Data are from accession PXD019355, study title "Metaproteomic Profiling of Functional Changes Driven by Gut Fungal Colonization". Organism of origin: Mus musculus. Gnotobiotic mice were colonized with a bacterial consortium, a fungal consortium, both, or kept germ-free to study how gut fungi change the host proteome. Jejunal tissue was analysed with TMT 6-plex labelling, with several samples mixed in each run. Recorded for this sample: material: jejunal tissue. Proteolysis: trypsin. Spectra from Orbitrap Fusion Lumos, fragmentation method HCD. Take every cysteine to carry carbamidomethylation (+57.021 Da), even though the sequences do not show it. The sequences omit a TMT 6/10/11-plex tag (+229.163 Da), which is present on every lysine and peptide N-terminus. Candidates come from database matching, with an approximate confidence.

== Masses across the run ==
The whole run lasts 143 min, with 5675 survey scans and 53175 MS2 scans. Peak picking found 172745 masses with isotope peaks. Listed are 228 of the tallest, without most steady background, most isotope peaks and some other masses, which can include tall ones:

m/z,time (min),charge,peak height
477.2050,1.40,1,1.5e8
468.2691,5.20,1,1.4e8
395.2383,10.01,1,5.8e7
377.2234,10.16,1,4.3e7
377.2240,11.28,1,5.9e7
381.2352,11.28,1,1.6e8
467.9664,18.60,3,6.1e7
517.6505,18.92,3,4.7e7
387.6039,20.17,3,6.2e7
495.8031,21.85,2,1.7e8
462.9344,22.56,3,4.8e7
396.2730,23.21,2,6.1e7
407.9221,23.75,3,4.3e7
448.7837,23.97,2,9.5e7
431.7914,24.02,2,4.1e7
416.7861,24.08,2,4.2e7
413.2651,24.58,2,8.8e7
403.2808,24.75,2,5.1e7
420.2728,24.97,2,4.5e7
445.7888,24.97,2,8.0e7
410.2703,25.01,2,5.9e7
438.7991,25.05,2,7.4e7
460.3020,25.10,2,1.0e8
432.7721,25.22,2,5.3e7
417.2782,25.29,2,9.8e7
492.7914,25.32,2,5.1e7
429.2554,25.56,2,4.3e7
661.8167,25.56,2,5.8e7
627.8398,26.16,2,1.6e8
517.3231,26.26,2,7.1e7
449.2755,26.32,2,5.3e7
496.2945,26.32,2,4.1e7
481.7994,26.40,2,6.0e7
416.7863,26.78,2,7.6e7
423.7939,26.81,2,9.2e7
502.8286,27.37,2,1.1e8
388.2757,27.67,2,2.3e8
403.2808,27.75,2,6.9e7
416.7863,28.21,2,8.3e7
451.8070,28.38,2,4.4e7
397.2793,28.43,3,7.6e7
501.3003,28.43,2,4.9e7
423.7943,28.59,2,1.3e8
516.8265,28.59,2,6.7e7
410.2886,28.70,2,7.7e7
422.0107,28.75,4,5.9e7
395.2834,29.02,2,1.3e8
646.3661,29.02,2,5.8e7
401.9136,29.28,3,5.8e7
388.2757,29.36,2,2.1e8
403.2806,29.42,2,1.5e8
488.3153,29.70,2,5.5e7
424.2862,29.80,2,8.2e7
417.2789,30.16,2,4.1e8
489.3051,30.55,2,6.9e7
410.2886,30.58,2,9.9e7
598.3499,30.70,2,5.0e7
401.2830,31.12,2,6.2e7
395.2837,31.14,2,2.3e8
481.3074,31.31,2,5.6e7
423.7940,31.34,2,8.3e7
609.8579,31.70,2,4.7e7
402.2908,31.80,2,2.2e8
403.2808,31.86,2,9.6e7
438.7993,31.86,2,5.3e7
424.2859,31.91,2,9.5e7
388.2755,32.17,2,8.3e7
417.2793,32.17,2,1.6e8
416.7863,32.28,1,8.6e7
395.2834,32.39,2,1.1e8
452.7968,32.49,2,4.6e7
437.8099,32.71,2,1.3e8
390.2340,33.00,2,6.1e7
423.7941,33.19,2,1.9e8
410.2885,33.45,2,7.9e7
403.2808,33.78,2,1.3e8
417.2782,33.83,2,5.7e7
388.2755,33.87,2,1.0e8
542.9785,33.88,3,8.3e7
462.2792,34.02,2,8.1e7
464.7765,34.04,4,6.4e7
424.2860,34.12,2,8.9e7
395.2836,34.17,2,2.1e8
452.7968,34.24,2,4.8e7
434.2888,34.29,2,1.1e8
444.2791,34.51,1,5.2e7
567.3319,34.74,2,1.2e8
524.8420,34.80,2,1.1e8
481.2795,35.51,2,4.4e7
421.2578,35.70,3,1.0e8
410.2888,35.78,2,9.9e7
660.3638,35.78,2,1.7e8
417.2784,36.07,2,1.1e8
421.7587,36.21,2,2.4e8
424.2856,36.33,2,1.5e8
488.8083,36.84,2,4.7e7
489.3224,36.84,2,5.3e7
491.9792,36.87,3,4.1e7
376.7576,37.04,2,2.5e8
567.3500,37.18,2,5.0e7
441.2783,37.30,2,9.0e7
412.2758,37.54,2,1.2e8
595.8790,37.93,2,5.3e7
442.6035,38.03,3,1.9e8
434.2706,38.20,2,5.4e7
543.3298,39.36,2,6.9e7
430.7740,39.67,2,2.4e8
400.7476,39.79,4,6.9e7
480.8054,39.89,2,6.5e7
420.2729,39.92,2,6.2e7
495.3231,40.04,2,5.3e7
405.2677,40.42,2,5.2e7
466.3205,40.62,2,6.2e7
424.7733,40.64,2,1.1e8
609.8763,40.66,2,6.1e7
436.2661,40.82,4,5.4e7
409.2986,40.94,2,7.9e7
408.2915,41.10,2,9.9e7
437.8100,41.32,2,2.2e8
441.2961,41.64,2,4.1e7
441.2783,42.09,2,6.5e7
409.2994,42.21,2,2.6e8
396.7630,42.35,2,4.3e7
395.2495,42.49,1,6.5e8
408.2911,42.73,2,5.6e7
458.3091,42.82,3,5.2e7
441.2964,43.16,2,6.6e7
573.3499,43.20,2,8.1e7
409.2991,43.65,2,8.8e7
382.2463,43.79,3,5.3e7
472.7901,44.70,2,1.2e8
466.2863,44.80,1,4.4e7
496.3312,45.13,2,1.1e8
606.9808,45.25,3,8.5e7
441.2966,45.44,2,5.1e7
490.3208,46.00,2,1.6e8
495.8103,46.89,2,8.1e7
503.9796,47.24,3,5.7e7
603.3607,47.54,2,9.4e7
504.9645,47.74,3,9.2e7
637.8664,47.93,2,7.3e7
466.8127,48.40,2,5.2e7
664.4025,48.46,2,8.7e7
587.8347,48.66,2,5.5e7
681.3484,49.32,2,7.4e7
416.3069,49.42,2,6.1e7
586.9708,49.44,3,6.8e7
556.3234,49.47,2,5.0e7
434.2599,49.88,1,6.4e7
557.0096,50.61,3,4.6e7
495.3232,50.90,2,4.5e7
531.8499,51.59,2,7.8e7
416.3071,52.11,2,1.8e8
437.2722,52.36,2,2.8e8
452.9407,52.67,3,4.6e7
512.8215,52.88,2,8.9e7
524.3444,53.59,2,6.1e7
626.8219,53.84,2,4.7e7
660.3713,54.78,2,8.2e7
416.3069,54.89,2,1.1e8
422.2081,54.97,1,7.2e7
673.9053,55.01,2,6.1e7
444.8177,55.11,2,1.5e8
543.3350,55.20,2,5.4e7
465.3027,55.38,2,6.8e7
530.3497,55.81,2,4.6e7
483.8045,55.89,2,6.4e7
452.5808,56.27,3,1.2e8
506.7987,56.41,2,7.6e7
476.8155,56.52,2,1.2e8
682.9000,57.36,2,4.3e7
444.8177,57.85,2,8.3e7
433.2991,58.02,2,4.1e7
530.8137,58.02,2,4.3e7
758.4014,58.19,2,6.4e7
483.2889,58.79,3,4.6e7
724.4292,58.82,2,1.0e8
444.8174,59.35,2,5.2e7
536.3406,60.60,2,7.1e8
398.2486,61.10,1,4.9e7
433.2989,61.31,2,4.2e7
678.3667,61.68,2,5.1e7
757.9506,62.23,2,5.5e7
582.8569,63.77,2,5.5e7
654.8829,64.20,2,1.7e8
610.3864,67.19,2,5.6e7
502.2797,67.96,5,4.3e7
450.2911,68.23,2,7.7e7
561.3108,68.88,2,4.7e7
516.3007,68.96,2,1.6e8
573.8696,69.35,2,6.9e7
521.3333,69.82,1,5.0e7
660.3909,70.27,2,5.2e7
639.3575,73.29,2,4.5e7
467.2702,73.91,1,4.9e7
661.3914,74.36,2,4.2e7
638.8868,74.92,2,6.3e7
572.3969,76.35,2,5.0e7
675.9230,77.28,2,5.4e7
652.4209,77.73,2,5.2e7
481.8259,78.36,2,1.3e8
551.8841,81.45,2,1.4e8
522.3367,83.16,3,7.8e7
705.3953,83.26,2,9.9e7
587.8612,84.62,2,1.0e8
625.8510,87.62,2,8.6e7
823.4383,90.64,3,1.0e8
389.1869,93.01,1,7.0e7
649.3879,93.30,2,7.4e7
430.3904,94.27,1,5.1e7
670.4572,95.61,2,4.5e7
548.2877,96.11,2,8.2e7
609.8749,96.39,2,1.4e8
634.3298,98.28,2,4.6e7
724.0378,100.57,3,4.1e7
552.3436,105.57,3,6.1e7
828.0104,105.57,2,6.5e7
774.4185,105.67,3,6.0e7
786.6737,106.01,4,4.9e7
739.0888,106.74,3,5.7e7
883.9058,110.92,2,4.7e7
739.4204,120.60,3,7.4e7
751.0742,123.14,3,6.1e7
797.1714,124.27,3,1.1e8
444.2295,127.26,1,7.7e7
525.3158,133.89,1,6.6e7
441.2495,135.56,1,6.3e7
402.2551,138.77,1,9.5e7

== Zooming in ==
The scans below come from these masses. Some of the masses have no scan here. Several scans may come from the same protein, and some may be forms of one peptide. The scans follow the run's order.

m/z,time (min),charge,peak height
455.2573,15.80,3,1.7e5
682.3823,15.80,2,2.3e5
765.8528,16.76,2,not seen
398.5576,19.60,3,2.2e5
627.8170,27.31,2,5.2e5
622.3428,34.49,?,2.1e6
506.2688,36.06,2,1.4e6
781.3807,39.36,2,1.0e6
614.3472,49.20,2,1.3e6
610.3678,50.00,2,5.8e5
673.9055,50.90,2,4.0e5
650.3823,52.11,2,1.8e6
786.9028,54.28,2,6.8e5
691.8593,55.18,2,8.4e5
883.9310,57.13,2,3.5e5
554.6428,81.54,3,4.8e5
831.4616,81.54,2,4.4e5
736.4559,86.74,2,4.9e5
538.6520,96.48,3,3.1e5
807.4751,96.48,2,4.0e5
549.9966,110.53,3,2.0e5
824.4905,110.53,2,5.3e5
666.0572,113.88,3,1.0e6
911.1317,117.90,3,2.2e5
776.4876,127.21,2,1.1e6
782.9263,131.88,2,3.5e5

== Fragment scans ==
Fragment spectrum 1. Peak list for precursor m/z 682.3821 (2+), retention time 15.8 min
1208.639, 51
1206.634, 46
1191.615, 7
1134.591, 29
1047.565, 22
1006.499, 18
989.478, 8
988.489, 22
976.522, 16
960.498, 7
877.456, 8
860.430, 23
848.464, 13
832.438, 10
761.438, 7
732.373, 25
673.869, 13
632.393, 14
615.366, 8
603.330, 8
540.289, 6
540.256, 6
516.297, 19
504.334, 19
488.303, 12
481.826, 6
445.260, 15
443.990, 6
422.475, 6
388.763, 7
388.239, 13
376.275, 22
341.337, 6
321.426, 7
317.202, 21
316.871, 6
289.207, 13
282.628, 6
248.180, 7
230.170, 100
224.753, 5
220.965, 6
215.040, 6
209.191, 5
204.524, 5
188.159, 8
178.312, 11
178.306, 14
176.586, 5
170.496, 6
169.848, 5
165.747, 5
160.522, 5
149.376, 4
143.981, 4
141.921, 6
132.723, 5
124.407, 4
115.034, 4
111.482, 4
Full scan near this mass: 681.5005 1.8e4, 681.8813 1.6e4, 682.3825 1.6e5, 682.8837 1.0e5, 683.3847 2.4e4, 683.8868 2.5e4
Interpreted peaks:
y1: 376.28
y2: 504.33
y3: 632.39
y4: 761.44
y5: 848.46
y7: 976.52
y8: 1047.57
b1: 317.20
b2: 388.24
b3: 445.26
b4: 516.30
b5: 603.33
b6: 732.37
b7: 860.43
b8: 988.49
y3-NH3: 615.37
a1: 289.21
a4: 488.30
a7: 832.44
a8: 960.50
parent-NH3²⁺: 673.87
tag ion: 230.17
Top hit: SAGASEQQK
Confidence: 0.99
From: Cadherin-related family member 2 (Cdhr2, E9Q7P9)

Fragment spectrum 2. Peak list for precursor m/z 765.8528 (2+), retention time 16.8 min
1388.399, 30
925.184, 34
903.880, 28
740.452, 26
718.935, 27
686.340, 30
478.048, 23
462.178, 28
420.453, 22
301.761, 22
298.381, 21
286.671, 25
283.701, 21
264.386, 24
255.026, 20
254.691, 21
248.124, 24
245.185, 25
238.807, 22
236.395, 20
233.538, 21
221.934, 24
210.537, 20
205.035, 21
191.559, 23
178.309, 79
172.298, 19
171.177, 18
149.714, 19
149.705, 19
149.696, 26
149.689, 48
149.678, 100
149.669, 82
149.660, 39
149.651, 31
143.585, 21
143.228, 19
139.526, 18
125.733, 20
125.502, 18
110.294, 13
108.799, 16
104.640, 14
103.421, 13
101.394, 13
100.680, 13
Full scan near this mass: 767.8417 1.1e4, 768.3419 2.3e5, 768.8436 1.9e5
Interpreted peaks:
y2: 248.12
b8: 686.34
Top hit: GGGGGGGGPGGEQETQ
Confidence: 0.60
From: Transcriptional regulator protein Pur-beta (Purb, O35295), if the peptide is right

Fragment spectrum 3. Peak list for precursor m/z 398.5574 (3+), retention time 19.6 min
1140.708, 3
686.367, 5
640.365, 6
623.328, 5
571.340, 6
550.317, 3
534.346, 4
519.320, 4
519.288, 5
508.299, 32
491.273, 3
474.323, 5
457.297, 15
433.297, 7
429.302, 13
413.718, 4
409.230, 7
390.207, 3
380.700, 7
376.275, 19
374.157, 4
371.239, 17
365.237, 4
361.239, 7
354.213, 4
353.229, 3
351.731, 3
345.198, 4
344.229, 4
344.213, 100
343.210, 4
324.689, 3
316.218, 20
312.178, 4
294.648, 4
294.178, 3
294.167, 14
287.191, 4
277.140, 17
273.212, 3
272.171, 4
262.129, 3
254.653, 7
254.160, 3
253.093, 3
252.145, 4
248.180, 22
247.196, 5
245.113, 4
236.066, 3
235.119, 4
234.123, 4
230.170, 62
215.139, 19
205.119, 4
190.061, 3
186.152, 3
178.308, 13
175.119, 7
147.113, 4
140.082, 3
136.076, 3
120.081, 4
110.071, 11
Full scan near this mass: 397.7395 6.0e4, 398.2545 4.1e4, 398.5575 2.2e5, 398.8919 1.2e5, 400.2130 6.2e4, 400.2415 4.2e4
Interpreted peaks:
y2: 215.14
y3: 371.24
y4: 508.30
y4²⁺: 254.65
y5: 623.33
b1: 344.21
b2: 457.30
b3: 571.34
b4: 686.37
y3-H2O: 353.23
y3-NH3: 354.21
y4-NH3: 491.27
a1: 316.22
a2: 429.30
int. DH: 253.09
int. RP: 254.16
int. HR: 294.17
imm(H): 110.07
tag ion: 230.17
Top hit: NINDHRPV
Confidence: 0.99
From: Cadherin-related family member 2 (Cdhr2, E9Q7P9)

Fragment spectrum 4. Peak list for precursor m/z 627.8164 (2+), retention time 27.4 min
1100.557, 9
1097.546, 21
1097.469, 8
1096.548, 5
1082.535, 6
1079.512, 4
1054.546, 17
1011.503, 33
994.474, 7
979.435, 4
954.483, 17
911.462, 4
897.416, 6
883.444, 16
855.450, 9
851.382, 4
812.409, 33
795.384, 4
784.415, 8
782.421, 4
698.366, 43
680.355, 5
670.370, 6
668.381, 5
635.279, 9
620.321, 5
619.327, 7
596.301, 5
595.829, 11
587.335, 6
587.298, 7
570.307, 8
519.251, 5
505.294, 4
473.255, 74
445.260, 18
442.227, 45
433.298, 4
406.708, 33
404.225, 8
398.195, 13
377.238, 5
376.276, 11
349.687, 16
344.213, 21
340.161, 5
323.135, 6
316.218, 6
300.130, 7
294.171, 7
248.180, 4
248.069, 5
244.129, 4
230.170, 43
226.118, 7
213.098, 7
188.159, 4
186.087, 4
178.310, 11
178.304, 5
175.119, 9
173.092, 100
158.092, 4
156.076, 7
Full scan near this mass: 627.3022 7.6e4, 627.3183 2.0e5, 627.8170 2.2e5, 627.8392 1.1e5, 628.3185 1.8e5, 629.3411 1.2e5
Interpreted peaks:
y2: 173.09
y3: 244.13
b1: 344.21
b2: 473.26
b3: 570.31
b4: 698.37
b5: 812.41
b6: 883.44
b7: 954.48
b8: 1011.50
b9: 1082.54
y3-H2O: 226.12
b4-H2O: 680.36
b5-NH3: 795.38
b8-NH3: 994.47
a1: 316.22
a2: 445.26
a4: 670.37
a5: 784.42
a6: 855.45
a9: 1054.55
int. NA-CO: 158.09
int. NA: 186.09
int. PQN: 340.16
tag ion: 230.17
Top hit: NEPQNAAGAPG
Confidence: 0.99
From: Ras-related protein Rab-5C (Rab5c, P35278)

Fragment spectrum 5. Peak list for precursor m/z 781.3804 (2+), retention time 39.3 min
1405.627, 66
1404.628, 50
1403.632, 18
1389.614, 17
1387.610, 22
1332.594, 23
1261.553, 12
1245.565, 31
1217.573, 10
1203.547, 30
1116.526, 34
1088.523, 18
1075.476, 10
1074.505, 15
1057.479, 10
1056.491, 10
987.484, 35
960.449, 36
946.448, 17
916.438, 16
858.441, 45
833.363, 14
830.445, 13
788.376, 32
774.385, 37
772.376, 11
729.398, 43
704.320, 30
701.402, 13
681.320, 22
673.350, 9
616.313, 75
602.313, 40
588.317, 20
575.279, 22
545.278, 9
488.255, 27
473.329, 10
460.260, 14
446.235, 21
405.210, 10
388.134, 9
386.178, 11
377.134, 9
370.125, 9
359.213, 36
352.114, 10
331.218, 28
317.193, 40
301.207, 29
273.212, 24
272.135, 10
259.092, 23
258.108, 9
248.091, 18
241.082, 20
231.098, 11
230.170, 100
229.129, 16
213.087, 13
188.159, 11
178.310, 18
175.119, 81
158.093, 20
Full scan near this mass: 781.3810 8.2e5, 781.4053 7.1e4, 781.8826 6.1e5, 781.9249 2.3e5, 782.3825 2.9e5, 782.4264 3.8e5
Interpreted peaks:
y1: 175.12
y5: 545.28
y7: 774.39
y9: 960.45
y10: 1075.48
y11: 1261.55
b1: 301.21
b3: 602.31
b4: 673.35
b5: 788.38
b6: 916.44
b8: 1088.52
y1-NH3: 158.09
y2-NH3: 272.14
y3-NH3: 386.18
a1: 273.21
parent-H2O²⁺: 772.38
tag ion: 230.17
Top hit: AWDADQTAANNR
Confidence: 0.99
From: Cadherin-related family member 2 (Cdhr2, E9Q7P9)

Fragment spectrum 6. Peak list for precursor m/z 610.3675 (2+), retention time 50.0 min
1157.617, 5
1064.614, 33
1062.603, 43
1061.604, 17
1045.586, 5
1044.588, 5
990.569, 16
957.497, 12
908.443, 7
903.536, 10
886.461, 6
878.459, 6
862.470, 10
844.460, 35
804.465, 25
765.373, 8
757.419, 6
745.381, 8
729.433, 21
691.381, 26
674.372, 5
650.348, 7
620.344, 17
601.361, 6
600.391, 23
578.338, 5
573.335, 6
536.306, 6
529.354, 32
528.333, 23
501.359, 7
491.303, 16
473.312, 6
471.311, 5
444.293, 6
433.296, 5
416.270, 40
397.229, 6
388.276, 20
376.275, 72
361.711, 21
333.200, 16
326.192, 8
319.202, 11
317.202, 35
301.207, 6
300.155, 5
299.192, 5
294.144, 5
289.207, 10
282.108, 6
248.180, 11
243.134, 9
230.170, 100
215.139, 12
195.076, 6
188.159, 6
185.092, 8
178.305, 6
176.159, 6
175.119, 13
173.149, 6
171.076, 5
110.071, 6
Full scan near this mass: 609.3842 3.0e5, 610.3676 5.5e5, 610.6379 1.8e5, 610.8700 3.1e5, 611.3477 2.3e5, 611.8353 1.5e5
Interpreted peaks:
y1: 376.28
y2: 491.30
y3: 620.34
y4: 691.38
y5: 804.47
y6: 903.54
b1: 317.20
b2: 416.27
b3: 529.35
b4: 600.39
b5: 729.43
b6: 844.46
a1: 289.21
a2: 388.28
a3: 501.36
parent-H2O²⁺: 601.36
tag ion: 230.17
Top hit: SVLAEDK
Confidence: 0.99
From: Cadherin-related family member 2 (Cdhr2, E9Q7P9)

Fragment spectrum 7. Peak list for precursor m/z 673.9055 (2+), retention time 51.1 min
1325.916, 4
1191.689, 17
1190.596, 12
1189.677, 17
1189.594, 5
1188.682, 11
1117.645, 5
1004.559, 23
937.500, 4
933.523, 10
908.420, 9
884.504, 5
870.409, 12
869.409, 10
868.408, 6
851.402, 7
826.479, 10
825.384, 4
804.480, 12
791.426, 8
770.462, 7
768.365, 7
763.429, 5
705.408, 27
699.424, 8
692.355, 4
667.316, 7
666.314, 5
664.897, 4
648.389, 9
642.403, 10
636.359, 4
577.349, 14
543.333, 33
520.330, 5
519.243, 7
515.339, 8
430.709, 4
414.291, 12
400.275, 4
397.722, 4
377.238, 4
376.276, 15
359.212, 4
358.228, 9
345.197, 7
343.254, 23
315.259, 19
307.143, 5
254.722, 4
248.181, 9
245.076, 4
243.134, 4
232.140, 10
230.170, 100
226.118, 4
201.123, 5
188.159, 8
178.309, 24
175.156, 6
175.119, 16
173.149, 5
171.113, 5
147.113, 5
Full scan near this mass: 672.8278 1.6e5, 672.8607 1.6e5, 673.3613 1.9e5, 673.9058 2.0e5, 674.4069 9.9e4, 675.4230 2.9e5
Interpreted peaks:
y1: 376.28
y3: 520.33
y4: 577.35
y5: 648.39
y6: 705.41
y7: 804.48
y8: 933.52
y9: 1004.56
b1: 343.25
b2: 414.29
b3: 543.33
b4: 642.40
b5: 699.42
b6: 770.46
b8: 884.50
a1: 315.26
a3: 515.34
parent-H2O²⁺: 664.90
tag ion: 230.17
Top hit: IAEVGAGGSK
Confidence: 0.99
From: Transcriptional regulator protein Pur-beta (Purb, O35295)

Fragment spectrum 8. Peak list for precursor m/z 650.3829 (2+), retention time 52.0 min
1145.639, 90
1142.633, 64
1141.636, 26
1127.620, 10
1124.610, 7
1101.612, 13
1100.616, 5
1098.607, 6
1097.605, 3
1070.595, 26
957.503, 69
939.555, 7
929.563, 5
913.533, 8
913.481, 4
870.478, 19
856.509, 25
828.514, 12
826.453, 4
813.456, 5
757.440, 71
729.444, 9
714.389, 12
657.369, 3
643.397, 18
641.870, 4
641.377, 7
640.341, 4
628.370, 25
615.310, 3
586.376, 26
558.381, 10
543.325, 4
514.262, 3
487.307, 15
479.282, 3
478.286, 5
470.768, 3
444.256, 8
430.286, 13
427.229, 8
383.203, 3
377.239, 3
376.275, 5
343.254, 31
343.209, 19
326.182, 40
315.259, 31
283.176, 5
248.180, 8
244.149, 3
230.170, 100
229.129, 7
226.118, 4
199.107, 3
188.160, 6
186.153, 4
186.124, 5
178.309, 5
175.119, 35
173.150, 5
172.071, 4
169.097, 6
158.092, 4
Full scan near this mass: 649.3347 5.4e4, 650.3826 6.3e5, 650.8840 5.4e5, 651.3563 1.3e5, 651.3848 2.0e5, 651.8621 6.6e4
Interpreted peaks:
y1: 175.12
y3: 343.21
y4: 444.26
y5: 543.33
y6: 657.37
y7: 714.39
y8: 813.46
y9: 870.48
y10: 957.50
b1: 343.25
b2: 430.29
b3: 487.31
b4: 586.38
b5: 643.40
b6: 757.44
b7: 856.51
y1-NH3: 158.09
y2-NH3: 229.13
y3-NH3: 326.18
y4-NH3: 427.23
y6-NH3: 640.34
a1: 315.26
a4: 558.38
a6: 729.44
a7: 828.51
parent-H2O²⁺: 641.38
parent-NH3²⁺: 641.87
int. PA: 169.10
int. GN: 172.07
int. TP: 199.11
tag ion: 230.17
Top hit: ISGVGNVTPAR
Confidence: 0.99
From: Chymopasin (Ctrl, Q9ER05)

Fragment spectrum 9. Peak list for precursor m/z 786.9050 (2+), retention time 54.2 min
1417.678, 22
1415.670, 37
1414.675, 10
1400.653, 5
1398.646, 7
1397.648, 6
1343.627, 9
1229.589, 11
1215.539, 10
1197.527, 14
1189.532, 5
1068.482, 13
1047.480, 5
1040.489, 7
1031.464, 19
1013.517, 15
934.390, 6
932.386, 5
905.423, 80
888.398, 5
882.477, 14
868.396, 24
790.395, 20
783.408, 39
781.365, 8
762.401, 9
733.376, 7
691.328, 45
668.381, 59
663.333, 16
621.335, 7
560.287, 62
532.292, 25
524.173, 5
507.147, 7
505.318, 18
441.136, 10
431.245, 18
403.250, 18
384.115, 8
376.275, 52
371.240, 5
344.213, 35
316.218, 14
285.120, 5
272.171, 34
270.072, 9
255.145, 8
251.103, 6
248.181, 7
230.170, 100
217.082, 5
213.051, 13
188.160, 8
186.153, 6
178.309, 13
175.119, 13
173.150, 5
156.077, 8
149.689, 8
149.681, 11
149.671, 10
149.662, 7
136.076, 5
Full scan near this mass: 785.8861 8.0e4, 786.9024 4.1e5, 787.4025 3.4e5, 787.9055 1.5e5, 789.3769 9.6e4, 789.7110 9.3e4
Interpreted peaks:
y1: 376.28
y2: 505.32
y3: 668.38
y4: 783.41
y5: 882.48
y6: 1013.52
y8: 1229.59
b1: 344.21
b2: 431.25
b3: 560.29
b4: 691.33
b5: 790.40
b6: 905.42
b7: 1068.48
b8: 1197.53
b6-NH3: 888.40
a1: 316.22
a2: 403.25
a3: 532.29
a4: 663.33
a5: 762.40
a7: 1040.49
int. SE: 217.08
imm(Y): 136.08
tag ion: 230.17
Top hit: NSEMVDYEK
Confidence: 0.99
From: Cadherin-related family member 2 (Cdhr2, E9Q7P9)

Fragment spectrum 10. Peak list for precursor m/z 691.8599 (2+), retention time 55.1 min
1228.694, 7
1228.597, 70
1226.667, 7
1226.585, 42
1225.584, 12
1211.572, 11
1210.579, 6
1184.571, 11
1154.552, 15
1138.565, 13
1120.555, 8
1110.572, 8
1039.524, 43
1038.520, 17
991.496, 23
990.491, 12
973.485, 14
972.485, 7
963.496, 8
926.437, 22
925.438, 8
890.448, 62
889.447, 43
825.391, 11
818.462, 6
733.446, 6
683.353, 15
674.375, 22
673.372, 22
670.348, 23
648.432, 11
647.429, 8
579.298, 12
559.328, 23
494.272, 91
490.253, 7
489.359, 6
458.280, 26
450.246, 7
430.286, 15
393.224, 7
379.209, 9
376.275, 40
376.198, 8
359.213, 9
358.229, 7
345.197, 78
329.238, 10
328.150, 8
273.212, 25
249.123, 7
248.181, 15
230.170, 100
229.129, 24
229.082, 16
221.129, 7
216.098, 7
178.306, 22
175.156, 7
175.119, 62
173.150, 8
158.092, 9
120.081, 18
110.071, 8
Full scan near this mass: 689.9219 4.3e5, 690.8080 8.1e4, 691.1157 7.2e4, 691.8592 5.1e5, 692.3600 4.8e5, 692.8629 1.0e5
Interpreted peaks:
y1: 175.12
y3: 393.22
y4: 494.27
y8: 925.44
y9: 1038.52
b1: 345.20
b2: 458.28
b3: 559.33
b4: 673.37
b6: 889.45
b7: 990.49
y1-NH3: 158.09
y2-NH3: 229.13
y3-NH3: 376.20
b7-H2O: 972.49
a2: 430.29
imm(F): 120.08
tag ion: 230.17
Top hit: DITNTDTFAR
Confidence: 0.99
From: Ras-related protein Rab-5C (Rab5c, P35278)

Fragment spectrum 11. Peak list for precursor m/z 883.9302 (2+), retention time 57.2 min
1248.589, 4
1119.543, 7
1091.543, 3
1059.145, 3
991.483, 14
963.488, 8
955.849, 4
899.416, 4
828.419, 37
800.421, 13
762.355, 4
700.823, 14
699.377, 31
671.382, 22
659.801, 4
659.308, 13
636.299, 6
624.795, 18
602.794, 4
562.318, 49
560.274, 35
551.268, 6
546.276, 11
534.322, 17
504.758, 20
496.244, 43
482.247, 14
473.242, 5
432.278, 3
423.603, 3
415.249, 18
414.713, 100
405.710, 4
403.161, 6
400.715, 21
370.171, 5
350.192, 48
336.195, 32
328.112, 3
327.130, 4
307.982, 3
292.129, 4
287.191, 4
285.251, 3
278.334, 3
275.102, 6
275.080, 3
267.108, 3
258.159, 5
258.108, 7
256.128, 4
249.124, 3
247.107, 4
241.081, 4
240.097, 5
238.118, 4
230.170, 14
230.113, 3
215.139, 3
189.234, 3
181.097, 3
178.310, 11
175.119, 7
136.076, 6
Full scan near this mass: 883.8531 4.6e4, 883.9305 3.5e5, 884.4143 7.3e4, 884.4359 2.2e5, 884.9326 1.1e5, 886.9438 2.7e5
Interpreted peaks:
b1: 287.19
b2: 415.25
b3: 562.32
b4: 699.38
b5: 828.42
b6: 991.48
b7: 1119.54
b7²⁺: 560.27
b8: 1248.59
b8²⁺: 624.80
b7-H2O²⁺: 551.27
b9-H2O²⁺: 659.31
b9-NH3²⁺: 659.80
a3: 534.32
a4: 671.38
a5: 800.42
a6: 963.49
a7: 1091.54
imm(Y): 136.08
tag ion: 230.17
Top hit: GQFHEYQESTIGAA
Confidence: 0.99
From: Ras-related protein Rab-5C (Rab5c, P35278) (or a close relative)

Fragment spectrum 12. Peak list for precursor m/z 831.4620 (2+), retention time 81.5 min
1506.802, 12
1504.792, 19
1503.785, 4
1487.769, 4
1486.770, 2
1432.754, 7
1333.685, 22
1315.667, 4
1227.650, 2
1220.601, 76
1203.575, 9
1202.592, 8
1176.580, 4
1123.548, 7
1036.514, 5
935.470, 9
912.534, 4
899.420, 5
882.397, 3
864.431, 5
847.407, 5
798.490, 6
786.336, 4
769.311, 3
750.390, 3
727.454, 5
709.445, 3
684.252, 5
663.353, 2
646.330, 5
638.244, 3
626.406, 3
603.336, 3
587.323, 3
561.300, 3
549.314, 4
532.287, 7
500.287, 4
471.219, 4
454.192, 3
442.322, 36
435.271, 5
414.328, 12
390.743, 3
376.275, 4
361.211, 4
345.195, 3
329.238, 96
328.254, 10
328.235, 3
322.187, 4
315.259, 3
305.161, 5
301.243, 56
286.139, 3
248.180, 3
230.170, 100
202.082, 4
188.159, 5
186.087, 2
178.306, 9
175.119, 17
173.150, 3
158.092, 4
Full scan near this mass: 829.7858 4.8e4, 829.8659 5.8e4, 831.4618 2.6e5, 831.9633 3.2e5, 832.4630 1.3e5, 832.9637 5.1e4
Interpreted peaks:
y1: 175.12
y2: 322.19
y3: 435.27
y4: 549.31
y5: 663.35
y6: 750.39
y7: 864.43
y8: 935.47
y9: 1036.51
y10: 1123.55
y11: 1220.60
y12: 1333.69
b1: 329.24
b2: 442.32
b4: 626.41
b5: 727.45
b6: 798.49
b7: 912.53
b10: 1227.65
y1-NH3: 158.09
y2-NH3: 305.16
y4-NH3: 532.29
y5-NH3: 646.33
y7-NH3: 847.41
y11-H2O: 1202.59
y11-NH3: 1203.58
y12-H2O: 1315.67
b5-H2O: 709.45
a1: 301.24
a2: 414.33
int. AN: 186.09
int. NS: 202.08
int. PST: 286.14
int. PSTAN: 471.22
tag ion: 230.17
Top hit: VIPSTANSNNLFR
Confidence: 0.99
From: Cadherin-related family member 2 (Cdhr2, E9Q7P9)

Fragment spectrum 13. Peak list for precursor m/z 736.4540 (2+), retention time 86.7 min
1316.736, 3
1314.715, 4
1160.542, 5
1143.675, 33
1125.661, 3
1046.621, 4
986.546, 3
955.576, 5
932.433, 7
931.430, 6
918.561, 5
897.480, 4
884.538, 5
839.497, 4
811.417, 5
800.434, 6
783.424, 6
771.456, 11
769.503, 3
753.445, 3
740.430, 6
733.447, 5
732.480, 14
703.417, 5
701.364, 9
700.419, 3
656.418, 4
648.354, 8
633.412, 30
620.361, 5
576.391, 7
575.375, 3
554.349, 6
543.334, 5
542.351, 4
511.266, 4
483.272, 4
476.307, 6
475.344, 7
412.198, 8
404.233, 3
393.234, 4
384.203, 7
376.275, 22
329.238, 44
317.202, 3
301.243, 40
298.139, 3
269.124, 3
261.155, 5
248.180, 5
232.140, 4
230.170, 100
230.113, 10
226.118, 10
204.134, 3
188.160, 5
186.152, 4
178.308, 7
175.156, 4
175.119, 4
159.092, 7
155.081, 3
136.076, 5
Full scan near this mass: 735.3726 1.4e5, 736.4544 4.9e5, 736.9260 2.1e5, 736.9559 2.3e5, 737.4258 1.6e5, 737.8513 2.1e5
Interpreted peaks:
y1: 376.28
y2: 475.34
y3: 576.39
y4: 633.41
y5: 732.48
y6: 918.56
y8: 1046.62
y9: 1143.68
b1: 329.24
b4: 554.35
b5: 740.43
b6: 839.50
y9-H2O: 1125.66
a1: 301.24
int. PG: 155.08
int. PGA: 226.12
int. PGAW: 412.20
int. PGAWV: 511.27
imm(W): 159.09
tag ion: 230.17
Top hit: VPGAWVGTVK
Confidence: 0.99
From: Cadherin-related family member 2 (Cdhr2, E9Q7P9)

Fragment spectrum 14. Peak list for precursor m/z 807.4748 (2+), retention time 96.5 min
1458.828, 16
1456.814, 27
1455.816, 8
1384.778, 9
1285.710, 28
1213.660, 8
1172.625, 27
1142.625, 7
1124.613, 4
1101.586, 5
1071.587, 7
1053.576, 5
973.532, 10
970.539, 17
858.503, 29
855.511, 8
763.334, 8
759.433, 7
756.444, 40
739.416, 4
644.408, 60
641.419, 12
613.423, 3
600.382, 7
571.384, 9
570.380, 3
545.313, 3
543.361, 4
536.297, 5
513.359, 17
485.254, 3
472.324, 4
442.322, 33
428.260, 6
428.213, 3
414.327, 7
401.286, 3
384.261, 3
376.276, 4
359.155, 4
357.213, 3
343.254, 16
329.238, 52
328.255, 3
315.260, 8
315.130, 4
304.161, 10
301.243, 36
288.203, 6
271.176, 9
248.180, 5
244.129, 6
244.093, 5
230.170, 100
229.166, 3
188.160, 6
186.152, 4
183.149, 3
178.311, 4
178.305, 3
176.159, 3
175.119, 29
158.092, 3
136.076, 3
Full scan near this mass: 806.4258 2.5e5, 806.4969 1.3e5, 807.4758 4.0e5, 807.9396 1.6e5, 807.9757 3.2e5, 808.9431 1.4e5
Interpreted peaks:
y1: 175.12
y2: 288.20
y3: 401.29
y4: 472.32
y5: 543.36
y6: 644.41
y7: 759.43
y8: 858.50
y9: 973.53
y10: 1101.59
y11: 1172.63
y12: 1285.71
b1: 329.24
b2: 442.32
b3: 513.36
b4: 641.42
b5: 756.44
b6: 855.51
b7: 970.54
b8: 1071.59
b9: 1142.63
b10: 1213.66
y1-NH3: 158.09
y2-NH3: 271.18
y3-NH3: 384.26
b5-NH3: 739.42
b8-H2O: 1053.58
b9-H2O: 1124.61
a1: 301.24
a2: 414.33
a4: 613.42
int. QD: 244.09
int. TAA: 244.13
int. AQD: 315.13
int. TAAL: 357.21
int. DTAA: 359.16
int. IAQD: 428.21
tag ion: 230.17
Top hit: VIAQDVDTAALLR
Confidence: 0.99
From: Cadherin-related family member 2 (Cdhr2, E9Q7P9)

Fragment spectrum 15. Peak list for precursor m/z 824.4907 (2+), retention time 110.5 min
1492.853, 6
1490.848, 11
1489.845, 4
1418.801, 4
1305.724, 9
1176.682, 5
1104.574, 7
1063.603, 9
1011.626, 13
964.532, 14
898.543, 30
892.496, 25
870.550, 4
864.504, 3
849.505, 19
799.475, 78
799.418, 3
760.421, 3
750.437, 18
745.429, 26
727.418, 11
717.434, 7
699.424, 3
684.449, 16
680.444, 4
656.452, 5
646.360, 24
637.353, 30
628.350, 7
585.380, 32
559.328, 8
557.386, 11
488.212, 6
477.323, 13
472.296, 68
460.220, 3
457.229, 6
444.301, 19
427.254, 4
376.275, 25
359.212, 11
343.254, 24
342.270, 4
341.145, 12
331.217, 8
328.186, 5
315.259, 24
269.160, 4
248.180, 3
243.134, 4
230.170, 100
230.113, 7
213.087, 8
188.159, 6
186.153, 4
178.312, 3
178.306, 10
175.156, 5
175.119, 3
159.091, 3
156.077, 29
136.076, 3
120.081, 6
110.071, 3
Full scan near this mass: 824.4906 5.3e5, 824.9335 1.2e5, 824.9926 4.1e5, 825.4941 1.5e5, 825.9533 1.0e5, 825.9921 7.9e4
Interpreted peaks:
y1: 376.28
y2: 477.32
y3: 637.35
y4: 750.44
y5: 849.51
y6: 964.53
y7: 1063.60
y8: 1176.68
y9: 1305.72
b1: 343.25
b2: 472.30
b3: 585.38
b4: 684.45
b5: 799.48
b6: 898.54
b7: 1011.63
a1: 315.26
a2: 444.30
a3: 557.39
a4: 656.45
a6: 870.55
int. EL: 243.13
int. LVD: 328.19
int. LVDV: 427.25
int. ELVD: 457.23
tag ion: 230.17
Top hit: IELVDVICTK
Confidence: 0.99
From: Cadherin-related family member 2 (Cdhr2, E9Q7P9)

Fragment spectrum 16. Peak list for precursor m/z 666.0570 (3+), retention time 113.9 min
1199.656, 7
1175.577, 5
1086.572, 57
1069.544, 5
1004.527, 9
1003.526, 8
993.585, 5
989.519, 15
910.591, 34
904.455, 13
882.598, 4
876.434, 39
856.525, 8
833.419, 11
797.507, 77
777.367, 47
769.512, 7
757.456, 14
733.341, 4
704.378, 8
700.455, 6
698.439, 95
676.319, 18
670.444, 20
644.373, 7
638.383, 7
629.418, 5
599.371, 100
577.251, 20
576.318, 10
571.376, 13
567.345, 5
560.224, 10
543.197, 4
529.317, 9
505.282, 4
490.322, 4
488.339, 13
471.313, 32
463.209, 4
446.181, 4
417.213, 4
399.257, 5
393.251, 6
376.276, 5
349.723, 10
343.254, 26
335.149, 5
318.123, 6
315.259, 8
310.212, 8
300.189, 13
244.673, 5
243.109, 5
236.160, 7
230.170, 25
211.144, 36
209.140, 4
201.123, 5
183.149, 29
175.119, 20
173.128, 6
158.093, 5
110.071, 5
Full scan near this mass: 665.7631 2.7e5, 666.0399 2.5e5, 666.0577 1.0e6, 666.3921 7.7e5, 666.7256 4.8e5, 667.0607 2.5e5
Interpreted peaks:
y1: 175.12
y2: 335.15
y3: 463.21
y4: 577.25
y5: 676.32
y6: 777.37
y7: 876.43
y8: 989.52
y9: 1086.57
y10: 1199.66
b1: 343.25
b2: 471.31
b3: 599.37
b4: 698.44
b5: 797.51
b6: 910.59
y1-NH3: 158.09
y2-NH3: 318.12
y3-NH3: 446.18
y4-NH3: 560.22
y9-NH3: 1069.54
a1: 315.26
a3: 571.38
a4: 670.44
a5: 769.51
a6: 882.60
int. VT-CO: 173.13
int. LP-CO: 183.15
int. VT: 201.12
int. LP: 211.14
int. NQ: 243.11
int. VTV: 300.19
int. VLP: 310.21
tag ion: 230.17
Top hit: LQQVVLPLVTVNQCR
Confidence: 0.99
From: Chymopasin (Ctrl, Q9ER05)

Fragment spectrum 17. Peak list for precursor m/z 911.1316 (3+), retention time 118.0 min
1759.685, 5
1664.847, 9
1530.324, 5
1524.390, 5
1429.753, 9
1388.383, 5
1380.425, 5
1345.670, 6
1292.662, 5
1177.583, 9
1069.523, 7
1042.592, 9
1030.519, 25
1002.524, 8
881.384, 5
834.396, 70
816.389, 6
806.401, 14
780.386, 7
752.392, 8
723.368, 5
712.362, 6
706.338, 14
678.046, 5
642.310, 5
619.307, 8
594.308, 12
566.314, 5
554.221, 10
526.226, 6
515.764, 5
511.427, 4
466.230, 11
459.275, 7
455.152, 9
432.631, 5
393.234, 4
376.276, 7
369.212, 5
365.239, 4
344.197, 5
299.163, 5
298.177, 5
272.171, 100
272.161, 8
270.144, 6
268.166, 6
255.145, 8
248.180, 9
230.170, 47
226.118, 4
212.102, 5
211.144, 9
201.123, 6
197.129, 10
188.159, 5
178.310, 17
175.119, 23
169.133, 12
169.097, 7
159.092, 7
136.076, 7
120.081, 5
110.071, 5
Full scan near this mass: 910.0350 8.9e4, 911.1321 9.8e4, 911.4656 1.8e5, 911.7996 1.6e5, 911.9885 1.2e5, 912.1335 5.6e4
Interpreted peaks:
y1: 175.12
y2: 272.17
y6: 712.36
y9: 1069.52
b2: 459.28
b3: 619.31
b4: 706.34
b5: 834.40
b7: 1030.52
b8: 1177.58
y2-NH3: 255.15
b5-H2O: 816.39
b10-H2O: 1345.67
a5: 806.40
a7: 1002.52
int. PV-CO: 169.13
int. PV: 197.13
int. SI: 201.12
int. QP: 226.12
int. PVF: 344.20
imm(F): 120.08
tag ion: 230.17
Top hit: TQCSQPVFVSISVIDEPDLDPR
Confidence: 0.90
From: Cadherin-related family member 2 (Cdhr2, E9Q7P9)

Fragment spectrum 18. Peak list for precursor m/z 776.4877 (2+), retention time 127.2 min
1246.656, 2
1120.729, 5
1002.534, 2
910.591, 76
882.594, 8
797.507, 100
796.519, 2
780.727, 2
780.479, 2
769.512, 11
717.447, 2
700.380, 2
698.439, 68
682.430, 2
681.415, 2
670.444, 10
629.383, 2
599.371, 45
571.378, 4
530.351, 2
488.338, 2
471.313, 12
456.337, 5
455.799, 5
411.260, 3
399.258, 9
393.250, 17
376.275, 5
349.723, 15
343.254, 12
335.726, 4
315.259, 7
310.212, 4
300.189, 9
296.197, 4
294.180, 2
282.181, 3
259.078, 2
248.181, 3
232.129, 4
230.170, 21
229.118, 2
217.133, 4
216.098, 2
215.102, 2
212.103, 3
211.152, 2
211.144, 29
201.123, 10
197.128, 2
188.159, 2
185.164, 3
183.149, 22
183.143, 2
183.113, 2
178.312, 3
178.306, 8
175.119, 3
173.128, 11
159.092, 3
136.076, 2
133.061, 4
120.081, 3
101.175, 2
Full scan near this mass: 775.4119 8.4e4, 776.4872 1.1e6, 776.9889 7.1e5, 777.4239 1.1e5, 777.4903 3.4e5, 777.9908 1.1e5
Against scan 16, the neutral mass is about 444.19 Da lighter. Recurring here: that scan's b1, b2, b3, b4, b5 and b6. Shifted by that mass: scan 16's y4 to 133.06 (y1 here), y5 to 232.13 (y2 here).
Interpreted peaks:
y1: 133.06
y2: 232.13
b1: 343.25
b2: 471.31
b3: 599.37
b4: 698.44
b5: 797.51
b6: 910.59
b8: 1120.73
y2-NH3: 215.10
b4-NH3: 681.42
b5-NH3: 780.48
a1: 315.26
a3: 571.38
a4: 670.44
a5: 769.51
a6: 882.59
int. VT-CO: 173.13
int. VT-H2O: 183.11
int. LP-CO: 183.15
int. VT: 201.12
int. LP: 211.14
int. VTV-H2O: 282.18
int. VTV: 300.19
int. VLP: 310.21
int. PLVT: 411.26
tag ion: 230.17
Top hit: LQQVVLPLVTVN
Confidence: 0.99
From: Chymopasin (Ctrl, Q9ER05)

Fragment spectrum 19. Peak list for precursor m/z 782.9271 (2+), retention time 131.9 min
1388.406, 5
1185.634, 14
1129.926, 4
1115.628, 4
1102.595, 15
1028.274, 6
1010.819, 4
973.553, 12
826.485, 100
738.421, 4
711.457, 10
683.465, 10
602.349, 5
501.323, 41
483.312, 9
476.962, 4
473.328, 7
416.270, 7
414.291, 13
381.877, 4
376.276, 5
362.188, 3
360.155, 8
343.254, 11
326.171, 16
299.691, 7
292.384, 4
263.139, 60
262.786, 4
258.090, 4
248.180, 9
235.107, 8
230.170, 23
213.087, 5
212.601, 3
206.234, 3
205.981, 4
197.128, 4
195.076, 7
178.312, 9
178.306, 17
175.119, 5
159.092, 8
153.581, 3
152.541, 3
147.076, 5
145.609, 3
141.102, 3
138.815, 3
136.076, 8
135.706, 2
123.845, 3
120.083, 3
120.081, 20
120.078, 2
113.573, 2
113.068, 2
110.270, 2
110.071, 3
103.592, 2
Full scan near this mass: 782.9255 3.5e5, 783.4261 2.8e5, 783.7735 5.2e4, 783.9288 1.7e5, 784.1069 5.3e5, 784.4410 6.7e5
Interpreted peaks:
y2: 263.14
b1: 343.25
b2: 414.29
b3: 501.32
b5: 711.46
b6: 826.49
b7: 973.55
b8: 1102.60
b3-H2O: 483.31
b9-H2O: 1185.63
a3: 473.33
a5: 683.47
int. VP: 197.13
int. PLD: 326.17
imm(F): 120.08
tag ion: 230.17
Top hit: LASPLDFETVPF
Confidence: 0.99
From: Cadherin-related family member 2 (Cdhr2, E9Q7P9)

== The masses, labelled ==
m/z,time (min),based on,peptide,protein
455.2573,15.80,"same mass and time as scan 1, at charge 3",SAGASEQQK,Cdhr2
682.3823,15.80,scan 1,SAGASEQQK,Cdhr2
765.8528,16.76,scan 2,GGGGGGGGPGGEQETQ (uncertain),"Purb, if the peptide is right"
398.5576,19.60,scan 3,NINDHRPV,Cdhr2
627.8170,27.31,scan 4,NEPQNAAGAPG,Rab5c
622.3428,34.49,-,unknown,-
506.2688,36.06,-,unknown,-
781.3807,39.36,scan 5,AWDADQTAANNR,Cdhr2
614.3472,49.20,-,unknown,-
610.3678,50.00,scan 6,SVLAEDK,Cdhr2
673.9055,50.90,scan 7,IAEVGAGGSK,Purb
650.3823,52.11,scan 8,ISGVGNVTPAR,Ctrl
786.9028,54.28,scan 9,NSEMVDYEK,Cdhr2
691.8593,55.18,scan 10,DITNTDTFAR,Rab5c
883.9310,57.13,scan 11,GQFHEYQESTIGAA,Rab5c (or a close relative)
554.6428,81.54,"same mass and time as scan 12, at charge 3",VIPSTANSNNLFR,Cdhr2
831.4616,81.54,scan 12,VIPSTANSNNLFR,Cdhr2
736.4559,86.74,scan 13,VPGAWVGTVK,Cdhr2
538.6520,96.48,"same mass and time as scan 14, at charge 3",VIAQDVDTAALLR,Cdhr2
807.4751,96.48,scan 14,VIAQDVDTAALLR,Cdhr2
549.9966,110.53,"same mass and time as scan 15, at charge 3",IELVDVICTK,Cdhr2
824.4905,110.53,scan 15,IELVDVICTK,Cdhr2
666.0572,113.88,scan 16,LQQVVLPLVTVNQCR,Ctrl
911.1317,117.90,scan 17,TQCSQPVFVSISVIDEPDLDPR,Cdhr2
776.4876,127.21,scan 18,LQQVVLPLVTVN,Ctrl
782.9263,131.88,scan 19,LASPLDFETVPF,Cdhr2

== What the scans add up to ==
- Scans 1, 3, 5, 6, 9, 12, 13, 14, 15, 17 and 19: 11 peptides of Cadherin-related family member 2 (Cdhr2, E9Q7P9). These scans cover residues 81-92, 145-151, 166-178, 219-240, 435-443, 472-479, 707-728, 830-852 and 1285-1293 of its 1308 residues.
- Scans 4, 10 and 11: 3 peptides of Ras-related protein Rab-5C (Rab5c, P35278). These scans cover residues 44-57, 102-111 and 185-195 of its 216 residues. 1 of the peptides could also come from a close relative.
- Scans 8, 16 and 18: 3 peptides of Chymopasin (Ctrl, Q9ER05). These scans cover residues 163-188 of its 264 residues.